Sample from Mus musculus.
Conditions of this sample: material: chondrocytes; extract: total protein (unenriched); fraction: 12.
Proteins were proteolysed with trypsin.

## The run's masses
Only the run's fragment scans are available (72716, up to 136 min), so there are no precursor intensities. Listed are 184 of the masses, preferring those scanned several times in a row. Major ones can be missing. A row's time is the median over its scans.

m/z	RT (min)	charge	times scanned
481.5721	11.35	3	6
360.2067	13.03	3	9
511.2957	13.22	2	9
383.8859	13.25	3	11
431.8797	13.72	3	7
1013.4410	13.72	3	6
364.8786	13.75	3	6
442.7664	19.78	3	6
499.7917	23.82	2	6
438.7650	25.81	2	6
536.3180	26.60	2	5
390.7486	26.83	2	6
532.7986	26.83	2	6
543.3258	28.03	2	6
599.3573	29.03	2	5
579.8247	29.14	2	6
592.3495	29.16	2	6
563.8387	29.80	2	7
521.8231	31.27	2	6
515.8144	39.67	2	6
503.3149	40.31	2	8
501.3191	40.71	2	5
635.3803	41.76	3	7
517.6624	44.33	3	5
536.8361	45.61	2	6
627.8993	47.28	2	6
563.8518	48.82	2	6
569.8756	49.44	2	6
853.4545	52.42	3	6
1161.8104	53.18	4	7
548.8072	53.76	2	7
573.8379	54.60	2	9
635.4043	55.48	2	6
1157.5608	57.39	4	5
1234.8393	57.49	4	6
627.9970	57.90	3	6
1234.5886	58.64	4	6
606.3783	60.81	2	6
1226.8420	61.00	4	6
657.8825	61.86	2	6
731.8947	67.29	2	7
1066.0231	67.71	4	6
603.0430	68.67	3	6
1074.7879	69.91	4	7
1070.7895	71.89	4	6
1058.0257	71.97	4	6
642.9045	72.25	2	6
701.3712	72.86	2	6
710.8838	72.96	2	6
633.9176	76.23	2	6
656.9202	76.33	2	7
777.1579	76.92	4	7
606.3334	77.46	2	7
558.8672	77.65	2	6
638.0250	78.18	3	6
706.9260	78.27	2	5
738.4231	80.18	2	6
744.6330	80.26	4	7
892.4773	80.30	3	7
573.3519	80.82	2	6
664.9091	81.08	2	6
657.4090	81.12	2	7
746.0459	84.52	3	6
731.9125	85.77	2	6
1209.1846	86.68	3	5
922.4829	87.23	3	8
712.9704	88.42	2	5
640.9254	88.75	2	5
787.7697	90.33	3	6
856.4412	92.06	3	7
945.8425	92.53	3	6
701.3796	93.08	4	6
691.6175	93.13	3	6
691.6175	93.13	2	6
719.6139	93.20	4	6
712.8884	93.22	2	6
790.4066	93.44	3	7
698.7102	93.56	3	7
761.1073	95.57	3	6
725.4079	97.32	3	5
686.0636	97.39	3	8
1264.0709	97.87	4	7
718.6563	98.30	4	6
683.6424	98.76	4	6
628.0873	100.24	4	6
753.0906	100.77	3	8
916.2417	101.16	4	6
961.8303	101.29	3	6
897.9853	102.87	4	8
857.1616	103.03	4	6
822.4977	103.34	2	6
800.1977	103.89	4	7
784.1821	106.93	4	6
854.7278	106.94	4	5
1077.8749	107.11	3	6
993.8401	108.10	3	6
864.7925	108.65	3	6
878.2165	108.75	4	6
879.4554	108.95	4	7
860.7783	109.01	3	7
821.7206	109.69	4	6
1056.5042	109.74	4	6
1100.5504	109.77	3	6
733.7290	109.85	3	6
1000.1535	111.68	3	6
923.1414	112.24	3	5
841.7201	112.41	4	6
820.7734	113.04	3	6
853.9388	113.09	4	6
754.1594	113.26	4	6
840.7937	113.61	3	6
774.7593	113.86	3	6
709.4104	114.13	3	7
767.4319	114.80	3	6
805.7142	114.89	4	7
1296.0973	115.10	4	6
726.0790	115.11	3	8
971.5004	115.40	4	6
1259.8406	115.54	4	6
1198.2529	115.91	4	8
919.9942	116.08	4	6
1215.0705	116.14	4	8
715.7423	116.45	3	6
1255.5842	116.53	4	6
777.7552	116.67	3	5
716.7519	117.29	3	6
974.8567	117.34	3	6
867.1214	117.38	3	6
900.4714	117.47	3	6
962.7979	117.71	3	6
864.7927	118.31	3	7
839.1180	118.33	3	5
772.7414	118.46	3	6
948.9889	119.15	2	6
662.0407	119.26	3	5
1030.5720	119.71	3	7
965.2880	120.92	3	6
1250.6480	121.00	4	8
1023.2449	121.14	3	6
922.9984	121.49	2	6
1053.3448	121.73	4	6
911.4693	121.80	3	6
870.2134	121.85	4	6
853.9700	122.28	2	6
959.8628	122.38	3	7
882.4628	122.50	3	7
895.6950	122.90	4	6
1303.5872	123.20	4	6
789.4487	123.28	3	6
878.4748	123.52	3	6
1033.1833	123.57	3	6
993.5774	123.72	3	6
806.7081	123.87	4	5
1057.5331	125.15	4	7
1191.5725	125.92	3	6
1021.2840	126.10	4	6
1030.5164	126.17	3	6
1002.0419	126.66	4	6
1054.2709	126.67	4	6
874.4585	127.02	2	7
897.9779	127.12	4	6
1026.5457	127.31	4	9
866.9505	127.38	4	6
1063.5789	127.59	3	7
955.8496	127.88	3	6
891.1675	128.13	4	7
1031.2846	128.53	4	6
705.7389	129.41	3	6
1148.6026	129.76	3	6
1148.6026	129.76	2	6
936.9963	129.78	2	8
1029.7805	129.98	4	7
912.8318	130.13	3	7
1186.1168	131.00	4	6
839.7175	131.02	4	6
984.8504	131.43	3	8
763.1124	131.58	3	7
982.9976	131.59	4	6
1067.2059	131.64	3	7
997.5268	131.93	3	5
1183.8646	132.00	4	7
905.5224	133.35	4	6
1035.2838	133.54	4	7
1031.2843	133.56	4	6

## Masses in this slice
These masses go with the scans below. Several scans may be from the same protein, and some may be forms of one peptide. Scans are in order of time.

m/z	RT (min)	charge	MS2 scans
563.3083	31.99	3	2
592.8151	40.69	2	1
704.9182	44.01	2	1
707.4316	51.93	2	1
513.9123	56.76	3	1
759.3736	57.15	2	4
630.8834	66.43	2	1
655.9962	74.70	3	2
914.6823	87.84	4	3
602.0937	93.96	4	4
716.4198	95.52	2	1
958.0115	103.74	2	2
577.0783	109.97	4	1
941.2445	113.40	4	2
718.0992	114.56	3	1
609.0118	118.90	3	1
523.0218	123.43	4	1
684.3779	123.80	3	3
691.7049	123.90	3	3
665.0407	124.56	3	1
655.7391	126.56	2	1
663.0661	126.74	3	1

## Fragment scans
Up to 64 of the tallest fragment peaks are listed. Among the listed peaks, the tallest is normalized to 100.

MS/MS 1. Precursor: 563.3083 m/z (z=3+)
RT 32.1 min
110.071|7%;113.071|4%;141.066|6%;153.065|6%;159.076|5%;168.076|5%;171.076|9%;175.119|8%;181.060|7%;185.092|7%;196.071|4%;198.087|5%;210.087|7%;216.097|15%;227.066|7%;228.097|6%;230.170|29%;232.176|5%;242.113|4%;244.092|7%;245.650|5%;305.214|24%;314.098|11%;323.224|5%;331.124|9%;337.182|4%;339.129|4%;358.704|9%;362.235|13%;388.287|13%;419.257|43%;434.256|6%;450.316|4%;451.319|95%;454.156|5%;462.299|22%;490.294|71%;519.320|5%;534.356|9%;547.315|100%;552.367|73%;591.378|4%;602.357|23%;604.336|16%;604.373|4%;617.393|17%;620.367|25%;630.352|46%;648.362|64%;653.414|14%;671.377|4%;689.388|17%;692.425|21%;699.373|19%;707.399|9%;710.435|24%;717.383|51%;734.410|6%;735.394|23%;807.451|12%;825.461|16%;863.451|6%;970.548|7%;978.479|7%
ID: [+304.2071]-GGAGTSQDGTTK[+304.2071], probability 99%
Annotation:
141.066	int(GT-H2O)
159.076	int(GT)
198.087	int(SQ-H2O)
216.097	int(SQ)
244.092	int(QD)
305.214	cleaved tag
331.124	int(SQD)
362.235	b1
419.257	b2
451.319	y1
462.299	a3
490.294	b3
519.320	a4
534.356	y2-H2O
547.315	b4
552.367	y2
620.367	a5
630.352	b5-H2O
648.362	b5
653.414	y3
692.425	y4-H2O
707.399	a6
710.435	y4
717.383	b6-H2O
735.394	b6
807.451	y5-H2O
825.461	y5
863.451	b7
978.479	b8

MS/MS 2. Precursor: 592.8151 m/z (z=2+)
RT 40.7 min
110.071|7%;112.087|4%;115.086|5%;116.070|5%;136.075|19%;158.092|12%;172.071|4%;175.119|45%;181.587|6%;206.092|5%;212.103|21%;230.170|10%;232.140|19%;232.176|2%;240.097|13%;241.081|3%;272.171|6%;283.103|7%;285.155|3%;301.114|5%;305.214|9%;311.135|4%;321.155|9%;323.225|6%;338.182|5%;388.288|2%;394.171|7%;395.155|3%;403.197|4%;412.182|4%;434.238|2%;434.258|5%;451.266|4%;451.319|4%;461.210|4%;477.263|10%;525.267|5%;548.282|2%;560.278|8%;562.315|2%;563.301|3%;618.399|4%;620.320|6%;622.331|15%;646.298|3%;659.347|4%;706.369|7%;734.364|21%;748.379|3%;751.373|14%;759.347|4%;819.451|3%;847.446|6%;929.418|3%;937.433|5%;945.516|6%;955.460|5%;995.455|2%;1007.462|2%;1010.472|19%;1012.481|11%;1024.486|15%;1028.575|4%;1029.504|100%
ID: [+304.2071]-EEGNLYR, probability 99%
Annotation:
112.087	R-NH3 immonium
136.075	Y immonium
158.092	y1-NH3
175.119	y1
283.103	int(EGN-H2O)
285.155	int(GNL)
301.114	int(EGN)
305.214	cleaved tag
321.155	y2-NH3
338.182	y2
434.238	y3-NH3
434.258	b1
451.266	y3
548.282	y4-NH3
563.301	b2
620.320	b3
622.331	y5
706.369	a4
734.364	b4
751.373	y6
819.451	a5
847.446	b5

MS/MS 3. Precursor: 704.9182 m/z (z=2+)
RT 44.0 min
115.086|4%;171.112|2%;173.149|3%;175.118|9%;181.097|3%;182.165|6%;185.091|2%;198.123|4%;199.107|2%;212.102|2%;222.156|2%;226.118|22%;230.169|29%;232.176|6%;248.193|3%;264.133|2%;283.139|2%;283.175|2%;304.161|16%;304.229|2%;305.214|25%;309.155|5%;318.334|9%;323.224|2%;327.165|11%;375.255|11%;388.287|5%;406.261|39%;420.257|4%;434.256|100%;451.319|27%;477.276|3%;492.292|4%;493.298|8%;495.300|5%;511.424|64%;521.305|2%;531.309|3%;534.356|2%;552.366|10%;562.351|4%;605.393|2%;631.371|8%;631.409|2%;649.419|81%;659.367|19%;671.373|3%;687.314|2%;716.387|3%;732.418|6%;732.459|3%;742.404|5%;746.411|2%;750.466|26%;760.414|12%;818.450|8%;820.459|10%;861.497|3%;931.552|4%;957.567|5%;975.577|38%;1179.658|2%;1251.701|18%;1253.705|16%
ID: [+304.2071]-EPQTPTK[+304.2071], probability 99%
Annotation:
171.112	int(TP-CO)
181.097	int(TP-H2O)
198.123	int(PQ-CO)
199.107	int(TP)
226.118	int(PQ)
305.214	cleaved tag
309.155	int(PQT-H2O)
327.165	int(PQT)
406.261	a1
434.256	b1
451.319	y1
531.309	b2
534.356	y2-H2O
552.366	y2
631.371	a3
631.409	y3-H2O
649.419	y3
659.367	b3
732.418	a4
732.459	y4-H2O
742.404	b4-H2O
750.466	y4
760.414	b4
861.497	y5-NH3
957.567	y6-H2O
975.577	y6

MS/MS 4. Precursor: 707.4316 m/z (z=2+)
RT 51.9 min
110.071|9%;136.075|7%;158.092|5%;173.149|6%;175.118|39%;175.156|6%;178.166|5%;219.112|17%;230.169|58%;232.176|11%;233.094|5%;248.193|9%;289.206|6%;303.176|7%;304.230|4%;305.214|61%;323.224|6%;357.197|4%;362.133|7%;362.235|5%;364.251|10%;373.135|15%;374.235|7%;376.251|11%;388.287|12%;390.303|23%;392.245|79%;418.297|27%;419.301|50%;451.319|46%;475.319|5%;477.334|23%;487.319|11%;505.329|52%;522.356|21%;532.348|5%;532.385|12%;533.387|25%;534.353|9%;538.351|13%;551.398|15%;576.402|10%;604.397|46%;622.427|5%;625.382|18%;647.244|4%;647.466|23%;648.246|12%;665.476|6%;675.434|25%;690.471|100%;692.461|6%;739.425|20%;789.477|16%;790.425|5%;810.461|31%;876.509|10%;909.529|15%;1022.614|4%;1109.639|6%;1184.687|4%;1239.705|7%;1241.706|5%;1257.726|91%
ID: [+304.2071]-SIVANSSK[+304.2071], probability 99%
Annotation:
305.214	cleaved tag
364.251	a1
392.245	b1
451.319	y1
477.334	a2
487.319	b2-H2O
505.329	b2
538.351	y2
576.402	a3
604.397	b3
625.382	y3
675.434	b4
739.425	y4
789.477	b5
810.461	y5
876.509	b6
909.529	y6
1022.614	y7

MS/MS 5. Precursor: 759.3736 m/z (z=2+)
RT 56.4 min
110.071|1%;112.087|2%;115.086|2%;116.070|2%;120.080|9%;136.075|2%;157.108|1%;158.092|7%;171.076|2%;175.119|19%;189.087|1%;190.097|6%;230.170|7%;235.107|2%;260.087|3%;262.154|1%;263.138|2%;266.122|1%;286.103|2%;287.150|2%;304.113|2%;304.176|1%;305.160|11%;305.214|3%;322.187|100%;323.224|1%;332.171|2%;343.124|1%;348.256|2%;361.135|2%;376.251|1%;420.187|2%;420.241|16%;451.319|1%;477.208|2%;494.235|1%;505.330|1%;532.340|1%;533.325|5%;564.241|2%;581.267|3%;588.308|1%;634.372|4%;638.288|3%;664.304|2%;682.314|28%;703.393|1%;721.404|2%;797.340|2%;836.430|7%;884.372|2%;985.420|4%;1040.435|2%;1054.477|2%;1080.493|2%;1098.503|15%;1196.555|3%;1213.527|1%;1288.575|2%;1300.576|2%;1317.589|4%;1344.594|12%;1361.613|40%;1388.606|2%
ID: [+304.2071]-DITSDTSGDFR, probability 99%
Annotation:
112.087	R-NH3 immonium
120.080	F immonium
157.108	y1-H2O
158.092	y1-NH3
171.076	int(TS-H2O)
175.119	y1
189.087	int(TS)
260.087	int(SGD)
286.103	int(TSD-H2O)
304.113	int(TSD)
304.176	y2-H2O
305.160	y2-NH3
305.214	cleaved tag
322.187	y2
361.135	int(DTSG)
420.187	y3-NH3
420.241	b1
477.208	y4-NH3
494.235	y4
505.330	a2
533.325	b2
564.241	y5-NH3
581.267	y5
634.372	b3
664.304	y6-H2O
682.314	y6
703.393	b4-H2O
721.404	b4
797.340	y7
836.430	b5
884.372	y8
985.420	y9
1080.493	y10-H2O
1098.503	y10
1196.555	b9

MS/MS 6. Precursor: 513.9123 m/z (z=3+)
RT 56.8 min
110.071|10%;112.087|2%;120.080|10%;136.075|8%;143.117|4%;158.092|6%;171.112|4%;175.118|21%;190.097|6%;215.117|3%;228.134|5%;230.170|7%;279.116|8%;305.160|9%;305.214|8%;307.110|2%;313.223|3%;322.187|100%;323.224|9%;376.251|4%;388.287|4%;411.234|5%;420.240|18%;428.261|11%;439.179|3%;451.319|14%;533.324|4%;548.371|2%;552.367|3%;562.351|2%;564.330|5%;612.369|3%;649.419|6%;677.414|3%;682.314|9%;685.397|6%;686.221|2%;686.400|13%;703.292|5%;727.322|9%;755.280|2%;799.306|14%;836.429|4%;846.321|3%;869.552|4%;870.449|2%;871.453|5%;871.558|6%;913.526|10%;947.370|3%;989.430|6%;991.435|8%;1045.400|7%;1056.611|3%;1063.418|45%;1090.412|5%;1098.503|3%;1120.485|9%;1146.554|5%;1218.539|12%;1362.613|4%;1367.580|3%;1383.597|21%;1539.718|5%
Against scan 5, the neutral mass is about 21.98 Da heavier. Recurring here: scan 5's b1, b2, b5, y1 and y2. Moved by the same mass: scan 5's b9 to 1218.539, y10 to 1120.485.
ID: [+304.2071]-DITSDTSGDFR + a sodium ion in place of a proton (+21.982 Da) (site open), probability 90%
Annotation:
112.087	R-NH3 immonium
120.080	F immonium
158.092	y1-NH3
175.118	y1
305.160	y2-NH3
305.214	cleaved tag
322.187	y2
420.240	b1
533.324	b2
836.429	b5
1120.485	y10
1218.539	b9
1539.718	precursor

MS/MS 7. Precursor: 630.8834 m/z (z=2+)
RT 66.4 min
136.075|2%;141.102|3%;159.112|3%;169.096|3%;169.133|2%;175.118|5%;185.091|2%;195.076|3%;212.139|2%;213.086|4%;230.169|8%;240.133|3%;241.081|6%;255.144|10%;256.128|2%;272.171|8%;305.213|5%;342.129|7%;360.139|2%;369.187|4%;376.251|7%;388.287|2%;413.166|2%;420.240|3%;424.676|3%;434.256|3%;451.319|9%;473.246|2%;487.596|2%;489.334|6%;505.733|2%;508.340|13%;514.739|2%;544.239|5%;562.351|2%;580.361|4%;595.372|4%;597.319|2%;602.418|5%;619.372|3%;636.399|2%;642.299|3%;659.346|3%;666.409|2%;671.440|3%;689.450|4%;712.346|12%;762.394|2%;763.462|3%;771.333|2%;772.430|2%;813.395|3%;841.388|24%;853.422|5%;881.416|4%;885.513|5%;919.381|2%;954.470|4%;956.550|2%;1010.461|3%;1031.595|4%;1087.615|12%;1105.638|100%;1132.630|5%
ID: [+304.2071]-ALISVSNPR, probability 99%
Annotation:
175.118	y1
255.144	y2-NH3
272.171	y2
305.213	cleaved tag
369.187	y3-NH3
376.251	b1
434.256	y8-H2O++
473.246	y4
489.334	b2
602.418	b3
659.346	y6
671.440	b4-H2O
689.450	b4
772.430	y7
885.513	y8

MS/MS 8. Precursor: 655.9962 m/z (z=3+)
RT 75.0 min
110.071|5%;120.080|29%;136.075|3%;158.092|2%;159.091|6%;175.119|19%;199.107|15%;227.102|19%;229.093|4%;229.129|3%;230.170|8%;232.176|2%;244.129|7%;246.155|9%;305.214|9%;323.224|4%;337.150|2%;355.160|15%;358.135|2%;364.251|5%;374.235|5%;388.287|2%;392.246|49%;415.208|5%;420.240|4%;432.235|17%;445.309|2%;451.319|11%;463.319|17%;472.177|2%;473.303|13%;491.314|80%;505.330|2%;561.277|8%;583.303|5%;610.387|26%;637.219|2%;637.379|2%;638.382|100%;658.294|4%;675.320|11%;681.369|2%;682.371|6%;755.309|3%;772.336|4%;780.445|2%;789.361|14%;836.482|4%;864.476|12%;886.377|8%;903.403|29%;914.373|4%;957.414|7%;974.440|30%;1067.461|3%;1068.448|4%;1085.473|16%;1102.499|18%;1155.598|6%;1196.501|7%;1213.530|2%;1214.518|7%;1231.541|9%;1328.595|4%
ID: [+304.2071]-SVFPEQANNNEWAR, probability 99%
Annotation:
120.080	F immonium
158.092	y1-NH3
159.091	W immonium
175.119	y1
199.107	int(PE-CO)
227.102	int(PE)
229.093	int(NN)
229.129	y2-NH3
246.155	y2
305.214	cleaved tag
337.150	int(PEQ-H2O)
355.160	int(PEQ)
358.135	int(NNE)
364.251	a1
392.246	b1
415.208	y3-NH3
432.235	y3
463.319	a2
472.177	int(NNNE)
473.303	b2-H2O
491.314	b2
561.277	y4
610.387	a3
638.382	b3
658.294	y5-NH3
675.320	y5
772.336	y6-NH3
789.361	y6
836.482	a5
864.476	b5
886.377	y7-NH3
903.403	y7
957.414	y8-NH3
974.440	y8
1085.473	y9-NH3
1102.499	y9
1213.530	y10-H2O
1214.518	y10-NH3
1231.541	y10
1328.595	y11

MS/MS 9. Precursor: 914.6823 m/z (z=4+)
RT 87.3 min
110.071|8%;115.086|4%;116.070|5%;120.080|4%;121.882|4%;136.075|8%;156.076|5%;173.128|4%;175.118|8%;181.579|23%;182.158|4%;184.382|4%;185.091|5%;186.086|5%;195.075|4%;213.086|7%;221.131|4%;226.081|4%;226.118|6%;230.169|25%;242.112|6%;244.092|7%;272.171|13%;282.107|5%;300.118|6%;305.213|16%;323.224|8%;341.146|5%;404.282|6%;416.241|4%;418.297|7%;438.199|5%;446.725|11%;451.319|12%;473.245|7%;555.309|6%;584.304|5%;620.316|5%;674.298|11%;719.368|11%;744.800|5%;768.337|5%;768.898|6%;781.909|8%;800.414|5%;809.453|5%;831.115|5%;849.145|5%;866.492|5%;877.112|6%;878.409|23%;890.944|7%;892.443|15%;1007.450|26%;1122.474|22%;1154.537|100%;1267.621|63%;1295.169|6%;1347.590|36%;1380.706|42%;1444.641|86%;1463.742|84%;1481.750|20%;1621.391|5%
ID: [+304.2071]-RDNSDFDLLTVSETANEPPQDEGNSFNSPR, probability 90%
Annotation:
120.080	F immonium
175.118	y1
185.091	int(SP)
186.086	int(AN)
226.081	int(NE-H2O)
226.118	int(PQ)
244.092	int(NE)
272.171	y2
305.213	cleaved tag
341.146	int(NEP)
438.199	int(NEPP)
446.725	b5++
473.245	y4
620.316	y5
674.298	y12++
781.909	b11-H2O++
878.409	y8
892.443	b5
1007.450	y9
1122.474	y10
1154.537	b7
1267.621	b8
1347.590	y12
1380.706	b9
1444.641	y13
1463.742	b10-H2O
1481.750	b10

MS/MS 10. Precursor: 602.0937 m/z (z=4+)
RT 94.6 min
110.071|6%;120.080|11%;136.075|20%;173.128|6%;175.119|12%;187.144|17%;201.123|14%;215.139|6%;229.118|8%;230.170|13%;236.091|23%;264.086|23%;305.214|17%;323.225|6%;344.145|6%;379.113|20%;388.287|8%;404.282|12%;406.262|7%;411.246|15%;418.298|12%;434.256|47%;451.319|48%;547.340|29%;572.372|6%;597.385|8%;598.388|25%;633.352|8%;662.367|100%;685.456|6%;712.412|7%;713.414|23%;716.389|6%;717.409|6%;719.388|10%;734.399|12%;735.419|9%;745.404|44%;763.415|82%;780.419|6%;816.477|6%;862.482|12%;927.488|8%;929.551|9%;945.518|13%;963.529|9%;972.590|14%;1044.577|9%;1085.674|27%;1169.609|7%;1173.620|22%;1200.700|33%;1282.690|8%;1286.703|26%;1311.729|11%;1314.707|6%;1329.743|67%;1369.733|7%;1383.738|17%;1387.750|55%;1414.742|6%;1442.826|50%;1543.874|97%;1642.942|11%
ID: [+304.2071]-ELDTVTLEDIK[+304.2071]EHVR, probability 99%
Annotation:
110.071	H immonium
173.128	int(TV-CO)
175.119	y1
187.144	int(TL-CO)
201.123	int(TV)
215.139	int(TL)
229.118	int(LD)
305.214	cleaved tag
406.262	a1
411.246	y3
434.256	b1
547.340	b2
662.367	b3
735.419	a4
745.404	b4-H2O
763.415	b4
862.482	b5
945.518	b6-H2O
963.529	b6
972.590	y5
1085.674	y6
1200.700	y7
1311.729	y8-H2O
1329.743	y8
1442.826	y9
1543.874	y10
1642.942	y11

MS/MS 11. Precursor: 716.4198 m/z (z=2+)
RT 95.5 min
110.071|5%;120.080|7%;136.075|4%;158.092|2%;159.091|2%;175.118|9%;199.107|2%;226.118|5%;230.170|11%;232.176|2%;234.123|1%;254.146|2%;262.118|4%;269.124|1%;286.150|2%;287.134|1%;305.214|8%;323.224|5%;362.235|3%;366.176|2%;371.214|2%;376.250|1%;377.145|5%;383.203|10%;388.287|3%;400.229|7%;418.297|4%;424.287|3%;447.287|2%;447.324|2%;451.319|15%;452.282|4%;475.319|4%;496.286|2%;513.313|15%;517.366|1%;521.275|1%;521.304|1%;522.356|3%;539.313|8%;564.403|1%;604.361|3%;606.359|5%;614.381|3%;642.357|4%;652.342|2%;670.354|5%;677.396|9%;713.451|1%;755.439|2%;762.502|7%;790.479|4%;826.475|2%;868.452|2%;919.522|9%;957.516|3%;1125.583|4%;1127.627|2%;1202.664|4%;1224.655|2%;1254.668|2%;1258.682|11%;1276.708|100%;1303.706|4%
ID: [+304.2071]-GLMALELPQR, probability 99%
Annotation:
158.092	y1-NH3
175.118	y1
286.150	y2-NH3
305.214	cleaved tag
362.235	b1
383.203	y3-NH3
400.229	y3
447.324	a2
475.319	b2
496.286	y4-NH3
513.313	y4
606.359	b3
642.357	y5
677.396	b4
755.439	y6
790.479	b5
826.475	y7
919.522	b6
957.516	y8

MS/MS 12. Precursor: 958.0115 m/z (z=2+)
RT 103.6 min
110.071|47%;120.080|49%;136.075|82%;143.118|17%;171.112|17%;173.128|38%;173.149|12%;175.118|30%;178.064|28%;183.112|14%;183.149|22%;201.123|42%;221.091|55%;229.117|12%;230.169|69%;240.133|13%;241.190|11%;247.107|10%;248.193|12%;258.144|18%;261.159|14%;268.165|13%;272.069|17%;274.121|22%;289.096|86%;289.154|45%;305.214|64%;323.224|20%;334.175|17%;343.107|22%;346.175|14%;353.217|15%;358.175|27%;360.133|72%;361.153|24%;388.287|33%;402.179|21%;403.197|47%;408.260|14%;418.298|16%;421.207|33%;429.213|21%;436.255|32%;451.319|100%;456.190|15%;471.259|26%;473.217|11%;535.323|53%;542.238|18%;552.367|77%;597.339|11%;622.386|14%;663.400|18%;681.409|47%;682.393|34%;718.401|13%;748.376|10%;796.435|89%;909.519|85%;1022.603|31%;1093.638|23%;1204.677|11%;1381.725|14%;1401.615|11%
ID: YGISLC[+57.0215]QAILDETK[+304.2071], probability 99%
Annotation:
136.075	Y immonium
221.091	b2
240.133	int(GIS-H2O)
258.144	int(GIS)
305.214	cleaved tag
334.175	b3
360.133	int(C[+57.0215]QA)
361.153	int(SLC[+57.0215])
402.179	int(LC[+57.0215]Q)
403.197	b4-H2O
421.207	b4
451.319	y1
473.217	int(LC[+57.0215]QA)
552.367	y2
663.400	y3-H2O
681.409	y3
796.435	y4
909.519	y5
1022.603	y6
1093.638	y7
1204.677	y8-NH3
1381.725	y9

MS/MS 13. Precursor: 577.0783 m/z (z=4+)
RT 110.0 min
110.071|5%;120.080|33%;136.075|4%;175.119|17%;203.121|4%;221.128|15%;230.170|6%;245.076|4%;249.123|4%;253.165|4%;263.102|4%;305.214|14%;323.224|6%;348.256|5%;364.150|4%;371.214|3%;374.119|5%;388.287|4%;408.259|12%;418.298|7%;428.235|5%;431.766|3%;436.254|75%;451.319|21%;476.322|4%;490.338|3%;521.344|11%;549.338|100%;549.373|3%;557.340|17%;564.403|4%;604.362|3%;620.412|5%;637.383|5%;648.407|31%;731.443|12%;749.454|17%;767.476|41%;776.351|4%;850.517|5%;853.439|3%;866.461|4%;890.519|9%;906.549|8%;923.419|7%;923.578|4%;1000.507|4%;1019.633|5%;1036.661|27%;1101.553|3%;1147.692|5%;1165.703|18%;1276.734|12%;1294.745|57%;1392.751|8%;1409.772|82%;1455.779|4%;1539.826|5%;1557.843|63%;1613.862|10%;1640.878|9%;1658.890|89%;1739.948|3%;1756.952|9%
ID: [+304.2071]-MLVTFDEELRPLPVSVR, probability 99%
Annotation:
120.080	F immonium
175.119	y1
221.128	int(TF-CO)
245.076	int(DE)
249.123	int(TF)
263.102	int(FD)
305.214	cleaved tag
364.150	int(TFD)
374.119	int(DEE)
408.259	a1
436.254	b1
521.344	a2
549.338	b2
557.340	y5
620.412	a3
648.407	b3
731.443	b4-H2O
749.454	b4
767.476	y7
866.461	b12-NH3++
906.549	y8-NH3
923.578	y8
1019.633	y9-NH3
1036.661	y9
1147.692	y10-H2O
1165.703	y10
1276.734	y11-H2O
1294.745	y11
1392.751	y12-NH3
1409.772	y12
1539.826	y13-NH3
1756.952	y15

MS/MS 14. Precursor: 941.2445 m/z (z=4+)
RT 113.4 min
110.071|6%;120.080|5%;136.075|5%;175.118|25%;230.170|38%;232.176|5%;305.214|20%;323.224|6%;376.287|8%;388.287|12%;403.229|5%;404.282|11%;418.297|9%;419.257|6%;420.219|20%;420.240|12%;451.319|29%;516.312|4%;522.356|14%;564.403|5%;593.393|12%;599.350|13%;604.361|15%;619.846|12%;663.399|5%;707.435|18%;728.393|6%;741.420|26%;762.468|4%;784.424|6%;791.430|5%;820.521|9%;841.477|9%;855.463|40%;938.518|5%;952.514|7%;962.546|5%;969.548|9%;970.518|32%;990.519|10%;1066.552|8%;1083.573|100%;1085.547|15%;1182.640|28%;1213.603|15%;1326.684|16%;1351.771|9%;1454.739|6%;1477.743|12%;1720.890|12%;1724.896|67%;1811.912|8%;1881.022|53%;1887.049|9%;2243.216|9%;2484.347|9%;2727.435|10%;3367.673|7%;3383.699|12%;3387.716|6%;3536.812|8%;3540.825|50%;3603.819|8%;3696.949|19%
ID: [+304.2071]-DK[+304.2071]EQELSEEDK[+304.2071]QLQDELEM[+15.9949]LVER, probability 90%
Annotation:
175.118	y1
305.214	cleaved tag
403.229	y3
420.240	b1
516.312	y4
599.350	y5-CH4SO
619.846	b5++
728.393	y6-CH4SO
784.424	b8++
791.430	b12+++
841.477	y7-CH4SO
970.518	y8-CH4SO
1085.547	y9-CH4SO
1213.603	y10-CH4SO
1326.684	y11-CH4SO
1351.771	b6
1454.739	y12-CH4SO
1720.890	b21-H2O++
1811.912	b10
1887.049	y13-CH4SO
Probably co-isolated: [+304.2071]-LGEHNIDVLEGNEQFINAAK[+304.2071]/3 at m/z 940.51, with y1 451.319, y2 522.356, y3 593.393, b3 604.361, y4 707.435, b4 741.420, y5 820.521, b5 855.463, b7 1083.573, b8 1182.640

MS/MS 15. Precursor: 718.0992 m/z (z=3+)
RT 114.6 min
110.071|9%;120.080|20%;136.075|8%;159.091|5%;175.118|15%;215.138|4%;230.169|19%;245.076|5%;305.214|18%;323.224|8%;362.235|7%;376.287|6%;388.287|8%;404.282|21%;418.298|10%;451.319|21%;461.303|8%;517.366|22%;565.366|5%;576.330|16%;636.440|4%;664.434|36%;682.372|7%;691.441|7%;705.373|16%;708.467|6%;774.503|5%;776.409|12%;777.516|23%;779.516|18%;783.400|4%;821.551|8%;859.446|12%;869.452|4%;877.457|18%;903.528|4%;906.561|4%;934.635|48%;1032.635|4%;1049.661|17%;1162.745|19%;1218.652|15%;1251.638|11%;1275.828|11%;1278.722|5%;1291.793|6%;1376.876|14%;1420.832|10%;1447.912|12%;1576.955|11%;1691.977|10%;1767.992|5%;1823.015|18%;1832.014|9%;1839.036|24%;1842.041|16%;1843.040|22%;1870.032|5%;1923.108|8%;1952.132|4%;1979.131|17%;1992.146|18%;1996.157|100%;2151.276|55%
ID: [+304.2071]-GVDEATIIDILTK[+304.2071]R, probability 99%
Annotation:
175.118	y1
305.214	cleaved tag
362.235	b1
461.303	b2
576.330	b3
691.441	y3-NH3
705.373	b4
708.467	y3
776.409	b5
821.551	y4
859.446	b6-H2O
877.457	b6
934.635	y5
1032.635	y6-NH3
1049.661	y6
1162.745	y7
1218.652	b9
1275.828	y8
1376.876	y9
1447.912	y10
1576.955	y11
1691.977	y12

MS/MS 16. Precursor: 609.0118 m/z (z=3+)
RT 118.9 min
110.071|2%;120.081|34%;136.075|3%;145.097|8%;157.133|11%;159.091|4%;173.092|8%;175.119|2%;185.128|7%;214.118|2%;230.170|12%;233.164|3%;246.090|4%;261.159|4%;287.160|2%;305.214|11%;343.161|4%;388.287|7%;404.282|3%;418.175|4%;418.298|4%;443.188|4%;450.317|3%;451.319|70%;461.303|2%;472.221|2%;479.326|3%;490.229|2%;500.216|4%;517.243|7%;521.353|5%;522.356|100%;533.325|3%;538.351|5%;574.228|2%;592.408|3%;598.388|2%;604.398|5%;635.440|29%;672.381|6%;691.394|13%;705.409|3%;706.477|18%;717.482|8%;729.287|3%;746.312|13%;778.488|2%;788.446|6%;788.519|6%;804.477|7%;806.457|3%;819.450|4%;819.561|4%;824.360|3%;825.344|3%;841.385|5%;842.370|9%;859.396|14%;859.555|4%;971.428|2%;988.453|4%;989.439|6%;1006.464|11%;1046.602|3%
ID: TAMNVNDLFLAIAK[+304.2071], probability 99%
Annotation:
120.081	F immonium
145.097	a2
157.133	int(LA-CO)
173.092	b2
185.128	int(LA)
214.118	int(NV)
233.164	int(LF-CO)
246.090	int(MN)
261.159	int(LF)
305.214	cleaved tag
343.161	int(NDL)
418.175	b4
443.188	int(NVND)
451.319	y1
490.229	int(NDLF)
500.216	b5-NH3
517.243	b5
522.356	y2
635.440	y3
706.477	y4
729.287	b7-NH3
746.312	b7
819.561	y5
841.385	b8-H2O
842.370	b8-NH3
859.396	b8
988.453	b9-H2O
989.439	b9-NH3
1006.464	b9

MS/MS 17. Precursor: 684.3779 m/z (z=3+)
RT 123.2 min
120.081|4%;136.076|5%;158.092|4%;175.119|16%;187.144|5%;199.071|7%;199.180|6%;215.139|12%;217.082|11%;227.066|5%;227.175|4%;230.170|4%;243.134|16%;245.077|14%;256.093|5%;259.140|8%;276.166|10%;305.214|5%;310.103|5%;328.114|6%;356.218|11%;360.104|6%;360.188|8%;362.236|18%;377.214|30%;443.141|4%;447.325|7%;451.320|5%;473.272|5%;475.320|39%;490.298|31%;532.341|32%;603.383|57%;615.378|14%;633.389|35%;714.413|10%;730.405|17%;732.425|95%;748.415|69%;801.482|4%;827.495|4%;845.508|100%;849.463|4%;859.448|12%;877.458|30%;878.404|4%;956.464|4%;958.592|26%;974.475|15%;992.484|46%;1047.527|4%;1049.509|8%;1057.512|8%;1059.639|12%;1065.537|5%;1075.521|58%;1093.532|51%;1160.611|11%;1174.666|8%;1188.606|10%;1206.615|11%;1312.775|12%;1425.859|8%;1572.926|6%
ID: [+304.2071]-GLGTDEDTLIEILTTR, probability 99%
Annotation:
158.092	y1-NH3
175.119	y1
187.144	int(TL-CO)
199.071	int(TD-H2O)
199.180	int(LI-CO)
215.139	int(TL)
217.082	int(TD)
227.066	int(DE-H2O)
227.175	int(LI)
243.134	int(IE)
245.077	int(DE)
259.140	y2-NH3
276.166	y2
305.214	cleaved tag
356.218	int(LIE)
360.104	int(DED)
360.188	y3-NH3
362.236	b1
377.214	y3
447.325	a2
473.272	y4-NH3
475.320	b2
490.298	y4
532.341	b3
603.383	y5
615.378	b4-H2O
633.389	b4
714.413	y6-H2O
730.405	b5-H2O
732.425	y6
748.415	b5
827.495	y7-H2O
845.508	y7
849.463	a6
859.448	b6-H2O
877.458	b6
958.592	y8
974.475	b7-H2O
992.484	b7
1059.639	y9
1065.537	a8
1075.521	b8-H2O
1093.532	b8
1174.666	y10
1188.606	b9-H2O
1206.615	b9

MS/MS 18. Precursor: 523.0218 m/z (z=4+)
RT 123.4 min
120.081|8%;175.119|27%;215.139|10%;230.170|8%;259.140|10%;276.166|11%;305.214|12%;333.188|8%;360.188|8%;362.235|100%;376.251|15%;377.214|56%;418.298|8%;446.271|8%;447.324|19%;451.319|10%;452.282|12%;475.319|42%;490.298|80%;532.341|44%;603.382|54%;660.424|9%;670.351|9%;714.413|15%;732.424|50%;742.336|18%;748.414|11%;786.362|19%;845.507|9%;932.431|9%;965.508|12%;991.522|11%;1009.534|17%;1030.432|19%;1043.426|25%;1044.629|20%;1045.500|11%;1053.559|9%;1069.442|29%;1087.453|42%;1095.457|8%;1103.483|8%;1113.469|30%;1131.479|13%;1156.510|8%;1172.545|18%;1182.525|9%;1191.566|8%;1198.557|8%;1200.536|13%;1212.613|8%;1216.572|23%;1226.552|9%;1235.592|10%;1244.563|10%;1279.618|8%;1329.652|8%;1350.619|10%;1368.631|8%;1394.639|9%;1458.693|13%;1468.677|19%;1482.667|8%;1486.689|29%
Against scan 17, the neutral mass is about 37.95 Da heavier. The peaks in common include that scan's b5, y1, y2, y3, y4, y5, y6 and y7. Moved by the same mass: that scan's b7 to 1030.432, b8 to 1131.479, b9 to 1244.563, y10 to 1212.613.
ID: [+304.2071]-GLGTDEDTLIEILTTR and a calcium ion in place of two protons (+37.947 Da), position not fixed by the fragments, probability 90%
Annotation:
175.119	y1
215.139	int(TL)
259.140	y2-NH3
276.166	y2
305.214	cleaved tag
360.188	y3-NH3
362.235	b1
377.214	y3
447.324	a2
475.319	b2
490.298	y4
532.341	b3
603.382	y5
714.413	y6-H2O
732.424	y6
748.414	b5
845.507	y7
1030.432	b7
1103.483	a8
1113.469	b8-H2O
1131.479	b8
1212.613	y10
1216.572	a9
1226.552	b9-H2O
1244.563	b9
1458.693	a11
1468.677	b11-H2O
1486.689	b11

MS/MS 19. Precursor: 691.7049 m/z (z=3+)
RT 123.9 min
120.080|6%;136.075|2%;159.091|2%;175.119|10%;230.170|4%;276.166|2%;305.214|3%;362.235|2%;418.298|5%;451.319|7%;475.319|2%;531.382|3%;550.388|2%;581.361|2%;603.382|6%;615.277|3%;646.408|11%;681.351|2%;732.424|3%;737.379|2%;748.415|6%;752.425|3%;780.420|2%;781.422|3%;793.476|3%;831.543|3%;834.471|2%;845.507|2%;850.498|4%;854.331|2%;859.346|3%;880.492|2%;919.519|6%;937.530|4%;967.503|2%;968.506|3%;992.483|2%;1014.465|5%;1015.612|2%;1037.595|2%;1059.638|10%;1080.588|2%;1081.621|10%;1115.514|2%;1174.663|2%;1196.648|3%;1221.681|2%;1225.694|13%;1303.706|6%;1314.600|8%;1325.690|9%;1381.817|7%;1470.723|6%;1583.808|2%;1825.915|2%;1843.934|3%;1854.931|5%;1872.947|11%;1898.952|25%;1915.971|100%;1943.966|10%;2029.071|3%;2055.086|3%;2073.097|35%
Relative to scan 17, the neutral mass is about 21.98 Da heavier. Recurring here: that scan's b2, b5, y1, y2, y5, y6, y7 and y9. Moved by the same mass: scan 17's b7 to 1014.465, b8 to 1115.514, y10 to 1196.648.
ID: [+304.2071]-GLGTDEDTLIEILTTR with a sodium ion in place of a proton (+21.982 Da); the site is not settled, probability 90%
Annotation:
175.119	y1
276.166	y2
305.214	cleaved tag
362.235	b1
475.319	b2
603.382	y5
732.424	y6
748.415	b5
845.507	y7
1014.465	b7
1059.638	y9
1115.514	b8
1196.648	y10
1325.690	y11
1470.723	b11
1583.808	b12
2073.097	precursor

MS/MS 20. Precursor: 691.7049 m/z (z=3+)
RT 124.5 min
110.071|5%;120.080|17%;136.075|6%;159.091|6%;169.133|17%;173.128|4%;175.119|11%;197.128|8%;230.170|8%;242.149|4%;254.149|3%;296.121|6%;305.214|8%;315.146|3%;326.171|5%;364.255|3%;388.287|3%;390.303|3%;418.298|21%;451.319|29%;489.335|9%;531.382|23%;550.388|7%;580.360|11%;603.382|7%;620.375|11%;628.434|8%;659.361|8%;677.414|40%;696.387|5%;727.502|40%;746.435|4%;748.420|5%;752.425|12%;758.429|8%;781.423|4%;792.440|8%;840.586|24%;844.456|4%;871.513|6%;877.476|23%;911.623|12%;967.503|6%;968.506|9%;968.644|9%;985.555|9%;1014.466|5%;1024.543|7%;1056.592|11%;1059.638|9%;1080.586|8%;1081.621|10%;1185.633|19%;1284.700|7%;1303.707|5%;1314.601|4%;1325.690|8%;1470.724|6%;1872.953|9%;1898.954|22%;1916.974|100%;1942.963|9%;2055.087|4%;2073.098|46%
Same neutral mass and time as scan 19, whose b5, b7, b11, y5, y9 and y11 recur. So it is probably the same peptide, though this scan can't settle it alone.
ID: no confident match

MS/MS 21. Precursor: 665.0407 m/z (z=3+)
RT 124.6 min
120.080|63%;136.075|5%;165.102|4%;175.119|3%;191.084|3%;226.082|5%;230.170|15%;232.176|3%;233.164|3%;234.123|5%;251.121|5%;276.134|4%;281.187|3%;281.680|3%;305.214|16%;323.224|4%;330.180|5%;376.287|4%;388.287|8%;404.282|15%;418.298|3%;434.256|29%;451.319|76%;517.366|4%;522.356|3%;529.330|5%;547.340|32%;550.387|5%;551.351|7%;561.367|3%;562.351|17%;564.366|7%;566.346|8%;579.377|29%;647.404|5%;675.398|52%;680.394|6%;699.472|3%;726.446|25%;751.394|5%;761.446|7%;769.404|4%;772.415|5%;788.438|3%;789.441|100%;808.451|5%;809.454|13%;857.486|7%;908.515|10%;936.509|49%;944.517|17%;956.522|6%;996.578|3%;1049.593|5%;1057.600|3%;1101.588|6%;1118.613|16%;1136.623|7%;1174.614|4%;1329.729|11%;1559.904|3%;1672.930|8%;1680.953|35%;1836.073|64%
ID: [+304.2071]-ELQNFLSMFQK[+304.2071], probability 99%
Annotation:
120.080	F immonium
276.134	int(FQ)
281.680	y2-NH3++
305.214	cleaved tag
434.256	b1
451.319	y1
529.330	b2-H2O
547.340	b2
561.367	y2-H2O
562.351	y2-NH3
579.377	y2
647.404	a3
675.398	b3
726.446	y3
761.446	a4
772.415	b4-NH3
789.441	b4
857.486	y4
908.515	a5
936.509	b5
944.517	y5
1049.593	b6
1057.600	y6
1118.613	b7-H2O
1136.623	b7

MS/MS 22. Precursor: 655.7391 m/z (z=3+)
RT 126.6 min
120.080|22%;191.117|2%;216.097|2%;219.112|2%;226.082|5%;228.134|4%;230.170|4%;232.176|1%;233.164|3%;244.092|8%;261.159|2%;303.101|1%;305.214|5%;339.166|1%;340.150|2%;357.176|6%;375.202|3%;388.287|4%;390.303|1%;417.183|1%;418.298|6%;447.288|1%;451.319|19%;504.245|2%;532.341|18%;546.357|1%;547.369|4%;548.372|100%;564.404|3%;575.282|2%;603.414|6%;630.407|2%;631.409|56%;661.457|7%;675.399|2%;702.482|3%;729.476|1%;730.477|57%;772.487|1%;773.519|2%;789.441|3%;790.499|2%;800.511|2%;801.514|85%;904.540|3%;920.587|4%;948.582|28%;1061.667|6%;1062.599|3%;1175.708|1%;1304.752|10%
ID: [+304.2071]-LNVVAFLNELPK[+304.2071], probability 99%
Annotation:
120.080	F immonium
191.117	int(AF-CO)
216.097	int(NE-CO)
219.112	int(AF)
226.082	int(NE-H2O)
228.134	int(LN)
233.164	int(FL-CO)
244.092	int(NE)
261.159	int(FL)
305.214	cleaved tag
339.166	int(LNE-H2O)
357.176	int(LNE)
375.202	int(FLN)
390.303	a1
418.298	b1
451.319	y1
504.245	int(FLNE)
532.341	b2
548.372	y2
603.414	a3
631.409	b3
661.457	y3
702.482	a4
730.477	b4
772.487	y4-H2O
773.519	a5
790.499	y4
801.514	b5
904.540	y5
920.587	a6
948.582	b6
1061.667	b7
1175.708	b8
1304.752	b9

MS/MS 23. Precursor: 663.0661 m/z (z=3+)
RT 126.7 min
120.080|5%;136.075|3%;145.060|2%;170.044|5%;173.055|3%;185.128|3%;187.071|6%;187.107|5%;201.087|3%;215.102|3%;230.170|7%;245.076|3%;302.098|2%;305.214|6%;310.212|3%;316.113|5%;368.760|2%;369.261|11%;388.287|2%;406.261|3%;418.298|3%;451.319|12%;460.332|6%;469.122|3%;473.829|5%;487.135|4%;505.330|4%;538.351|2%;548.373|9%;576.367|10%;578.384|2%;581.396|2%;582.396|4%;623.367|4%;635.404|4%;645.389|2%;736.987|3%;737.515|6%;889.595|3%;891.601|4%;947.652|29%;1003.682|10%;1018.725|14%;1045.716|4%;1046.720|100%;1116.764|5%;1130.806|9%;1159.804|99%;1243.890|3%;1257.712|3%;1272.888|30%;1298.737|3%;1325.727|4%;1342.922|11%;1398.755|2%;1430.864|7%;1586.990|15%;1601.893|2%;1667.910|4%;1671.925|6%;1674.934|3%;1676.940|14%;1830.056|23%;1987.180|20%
ID: no confident match

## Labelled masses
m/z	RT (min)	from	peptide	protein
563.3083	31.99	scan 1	[+304.2071]-GGAGTSQDGTTK[+304.2071]	Nxf1
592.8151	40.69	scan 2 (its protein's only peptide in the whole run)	[+304.2071]-EEGNLYR	Msto1 (rests on one peptide)
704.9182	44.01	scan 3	[+304.2071]-EPQTPTK[+304.2071]	Nup88
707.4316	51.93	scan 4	[+304.2071]-SIVANSSK[+304.2071]	Washc5
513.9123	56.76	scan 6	[+304.2071]-DITSDTSGDFR, carrying a sodium ion in place of a proton (+21.982 Da) at an undetermined site	Anxa1
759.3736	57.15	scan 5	[+304.2071]-DITSDTSGDFR	Anxa1
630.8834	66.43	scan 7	[+304.2071]-ALISVSNPR	Psmd2
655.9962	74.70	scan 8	[+304.2071]-SVFPEQANNNEWAR	Psmd3
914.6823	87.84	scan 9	[+304.2071]-RDNSDFDLLTVSETANEPPQDEGNSFNSPR	Eif3d
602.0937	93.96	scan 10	[+304.2071]-ELDTVTLEDIK[+304.2071]EHVR	Psmd3
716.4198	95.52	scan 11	[+304.2071]-GLMALELPQR	Nup88
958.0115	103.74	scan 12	YGISLC[+57.0215]QAILDETK[+304.2071]	Anxa1
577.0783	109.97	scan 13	[+304.2071]-MLVTFDEELRPLPVSVR	Psmd2
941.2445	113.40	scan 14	[+304.2071]-DK[+304.2071]EQELSEEDK[+304.2071]QLQDELEM[+15.9949]LVER	Psmd2
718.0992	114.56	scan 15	[+304.2071]-GVDEATIIDILTK[+304.2071]R	Anxa1
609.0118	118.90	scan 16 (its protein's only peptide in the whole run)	TAMNVNDLFLAIAK[+304.2071]	Rab5b (rests on one peptide)
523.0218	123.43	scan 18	[+304.2071]-GLGTDEDTLIEILTTR with a calcium ion in place of two protons (+37.947 Da) (unlocalised)	Anxa1
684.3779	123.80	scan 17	[+304.2071]-GLGTDEDTLIEILTTR	Anxa1
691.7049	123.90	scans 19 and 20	[+304.2071]-GLGTDEDTLIEILTTR with a sodium ion in place of a proton (+21.982 Da); the site is not settled	Anxa1
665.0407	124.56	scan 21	[+304.2071]-ELQNFLSMFQK[+304.2071]	Washc5
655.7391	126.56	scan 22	[+304.2071]-LNVVAFLNELPK[+304.2071]	Nxf1
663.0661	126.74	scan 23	not assigned	-

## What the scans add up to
- Scans 1 and 22: 2 peptides of Nuclear RNA export factor 1 (Nxf1, Q99JX7). These scans cover residues 105-116 and 459-470 of its 618 residues.
- Scans 3 and 11: 2 peptides of Nuclear pore complex protein Nup88 (Nup88, Q8CEC0). These scans cover residues 132-141 and 206-212 of its 753 residues.
- Scans 4 and 21: 2 peptides of WASH complex subunit 5 (Washc5, Q8C2E7). These scans cover residues 887-897 and 921-928 of its 1159 residues.
- Scans 5, 6, 12, 15, 17, 18 and 19: 4 peptides of Annexin A1 (Anxa1, P10107). These scans cover residues 59-72, 129-144, 167-177 and 319-332 of its 346 residues.
- Scans 7, 13 and 14: 3 peptides of 26S proteasome non-ATPase regulatory subunit 2 (Psmd2, Q8VDM4). These scans cover residues 40-62, 695-703 and 829-845 of its 908 residues.
- Scans 8 and 10: 2 peptides of 26S proteasome non-ATPase regulatory subunit 3 (Psmd3, P14685). These scans cover residues 62-76 and 270-283 of its 530 residues.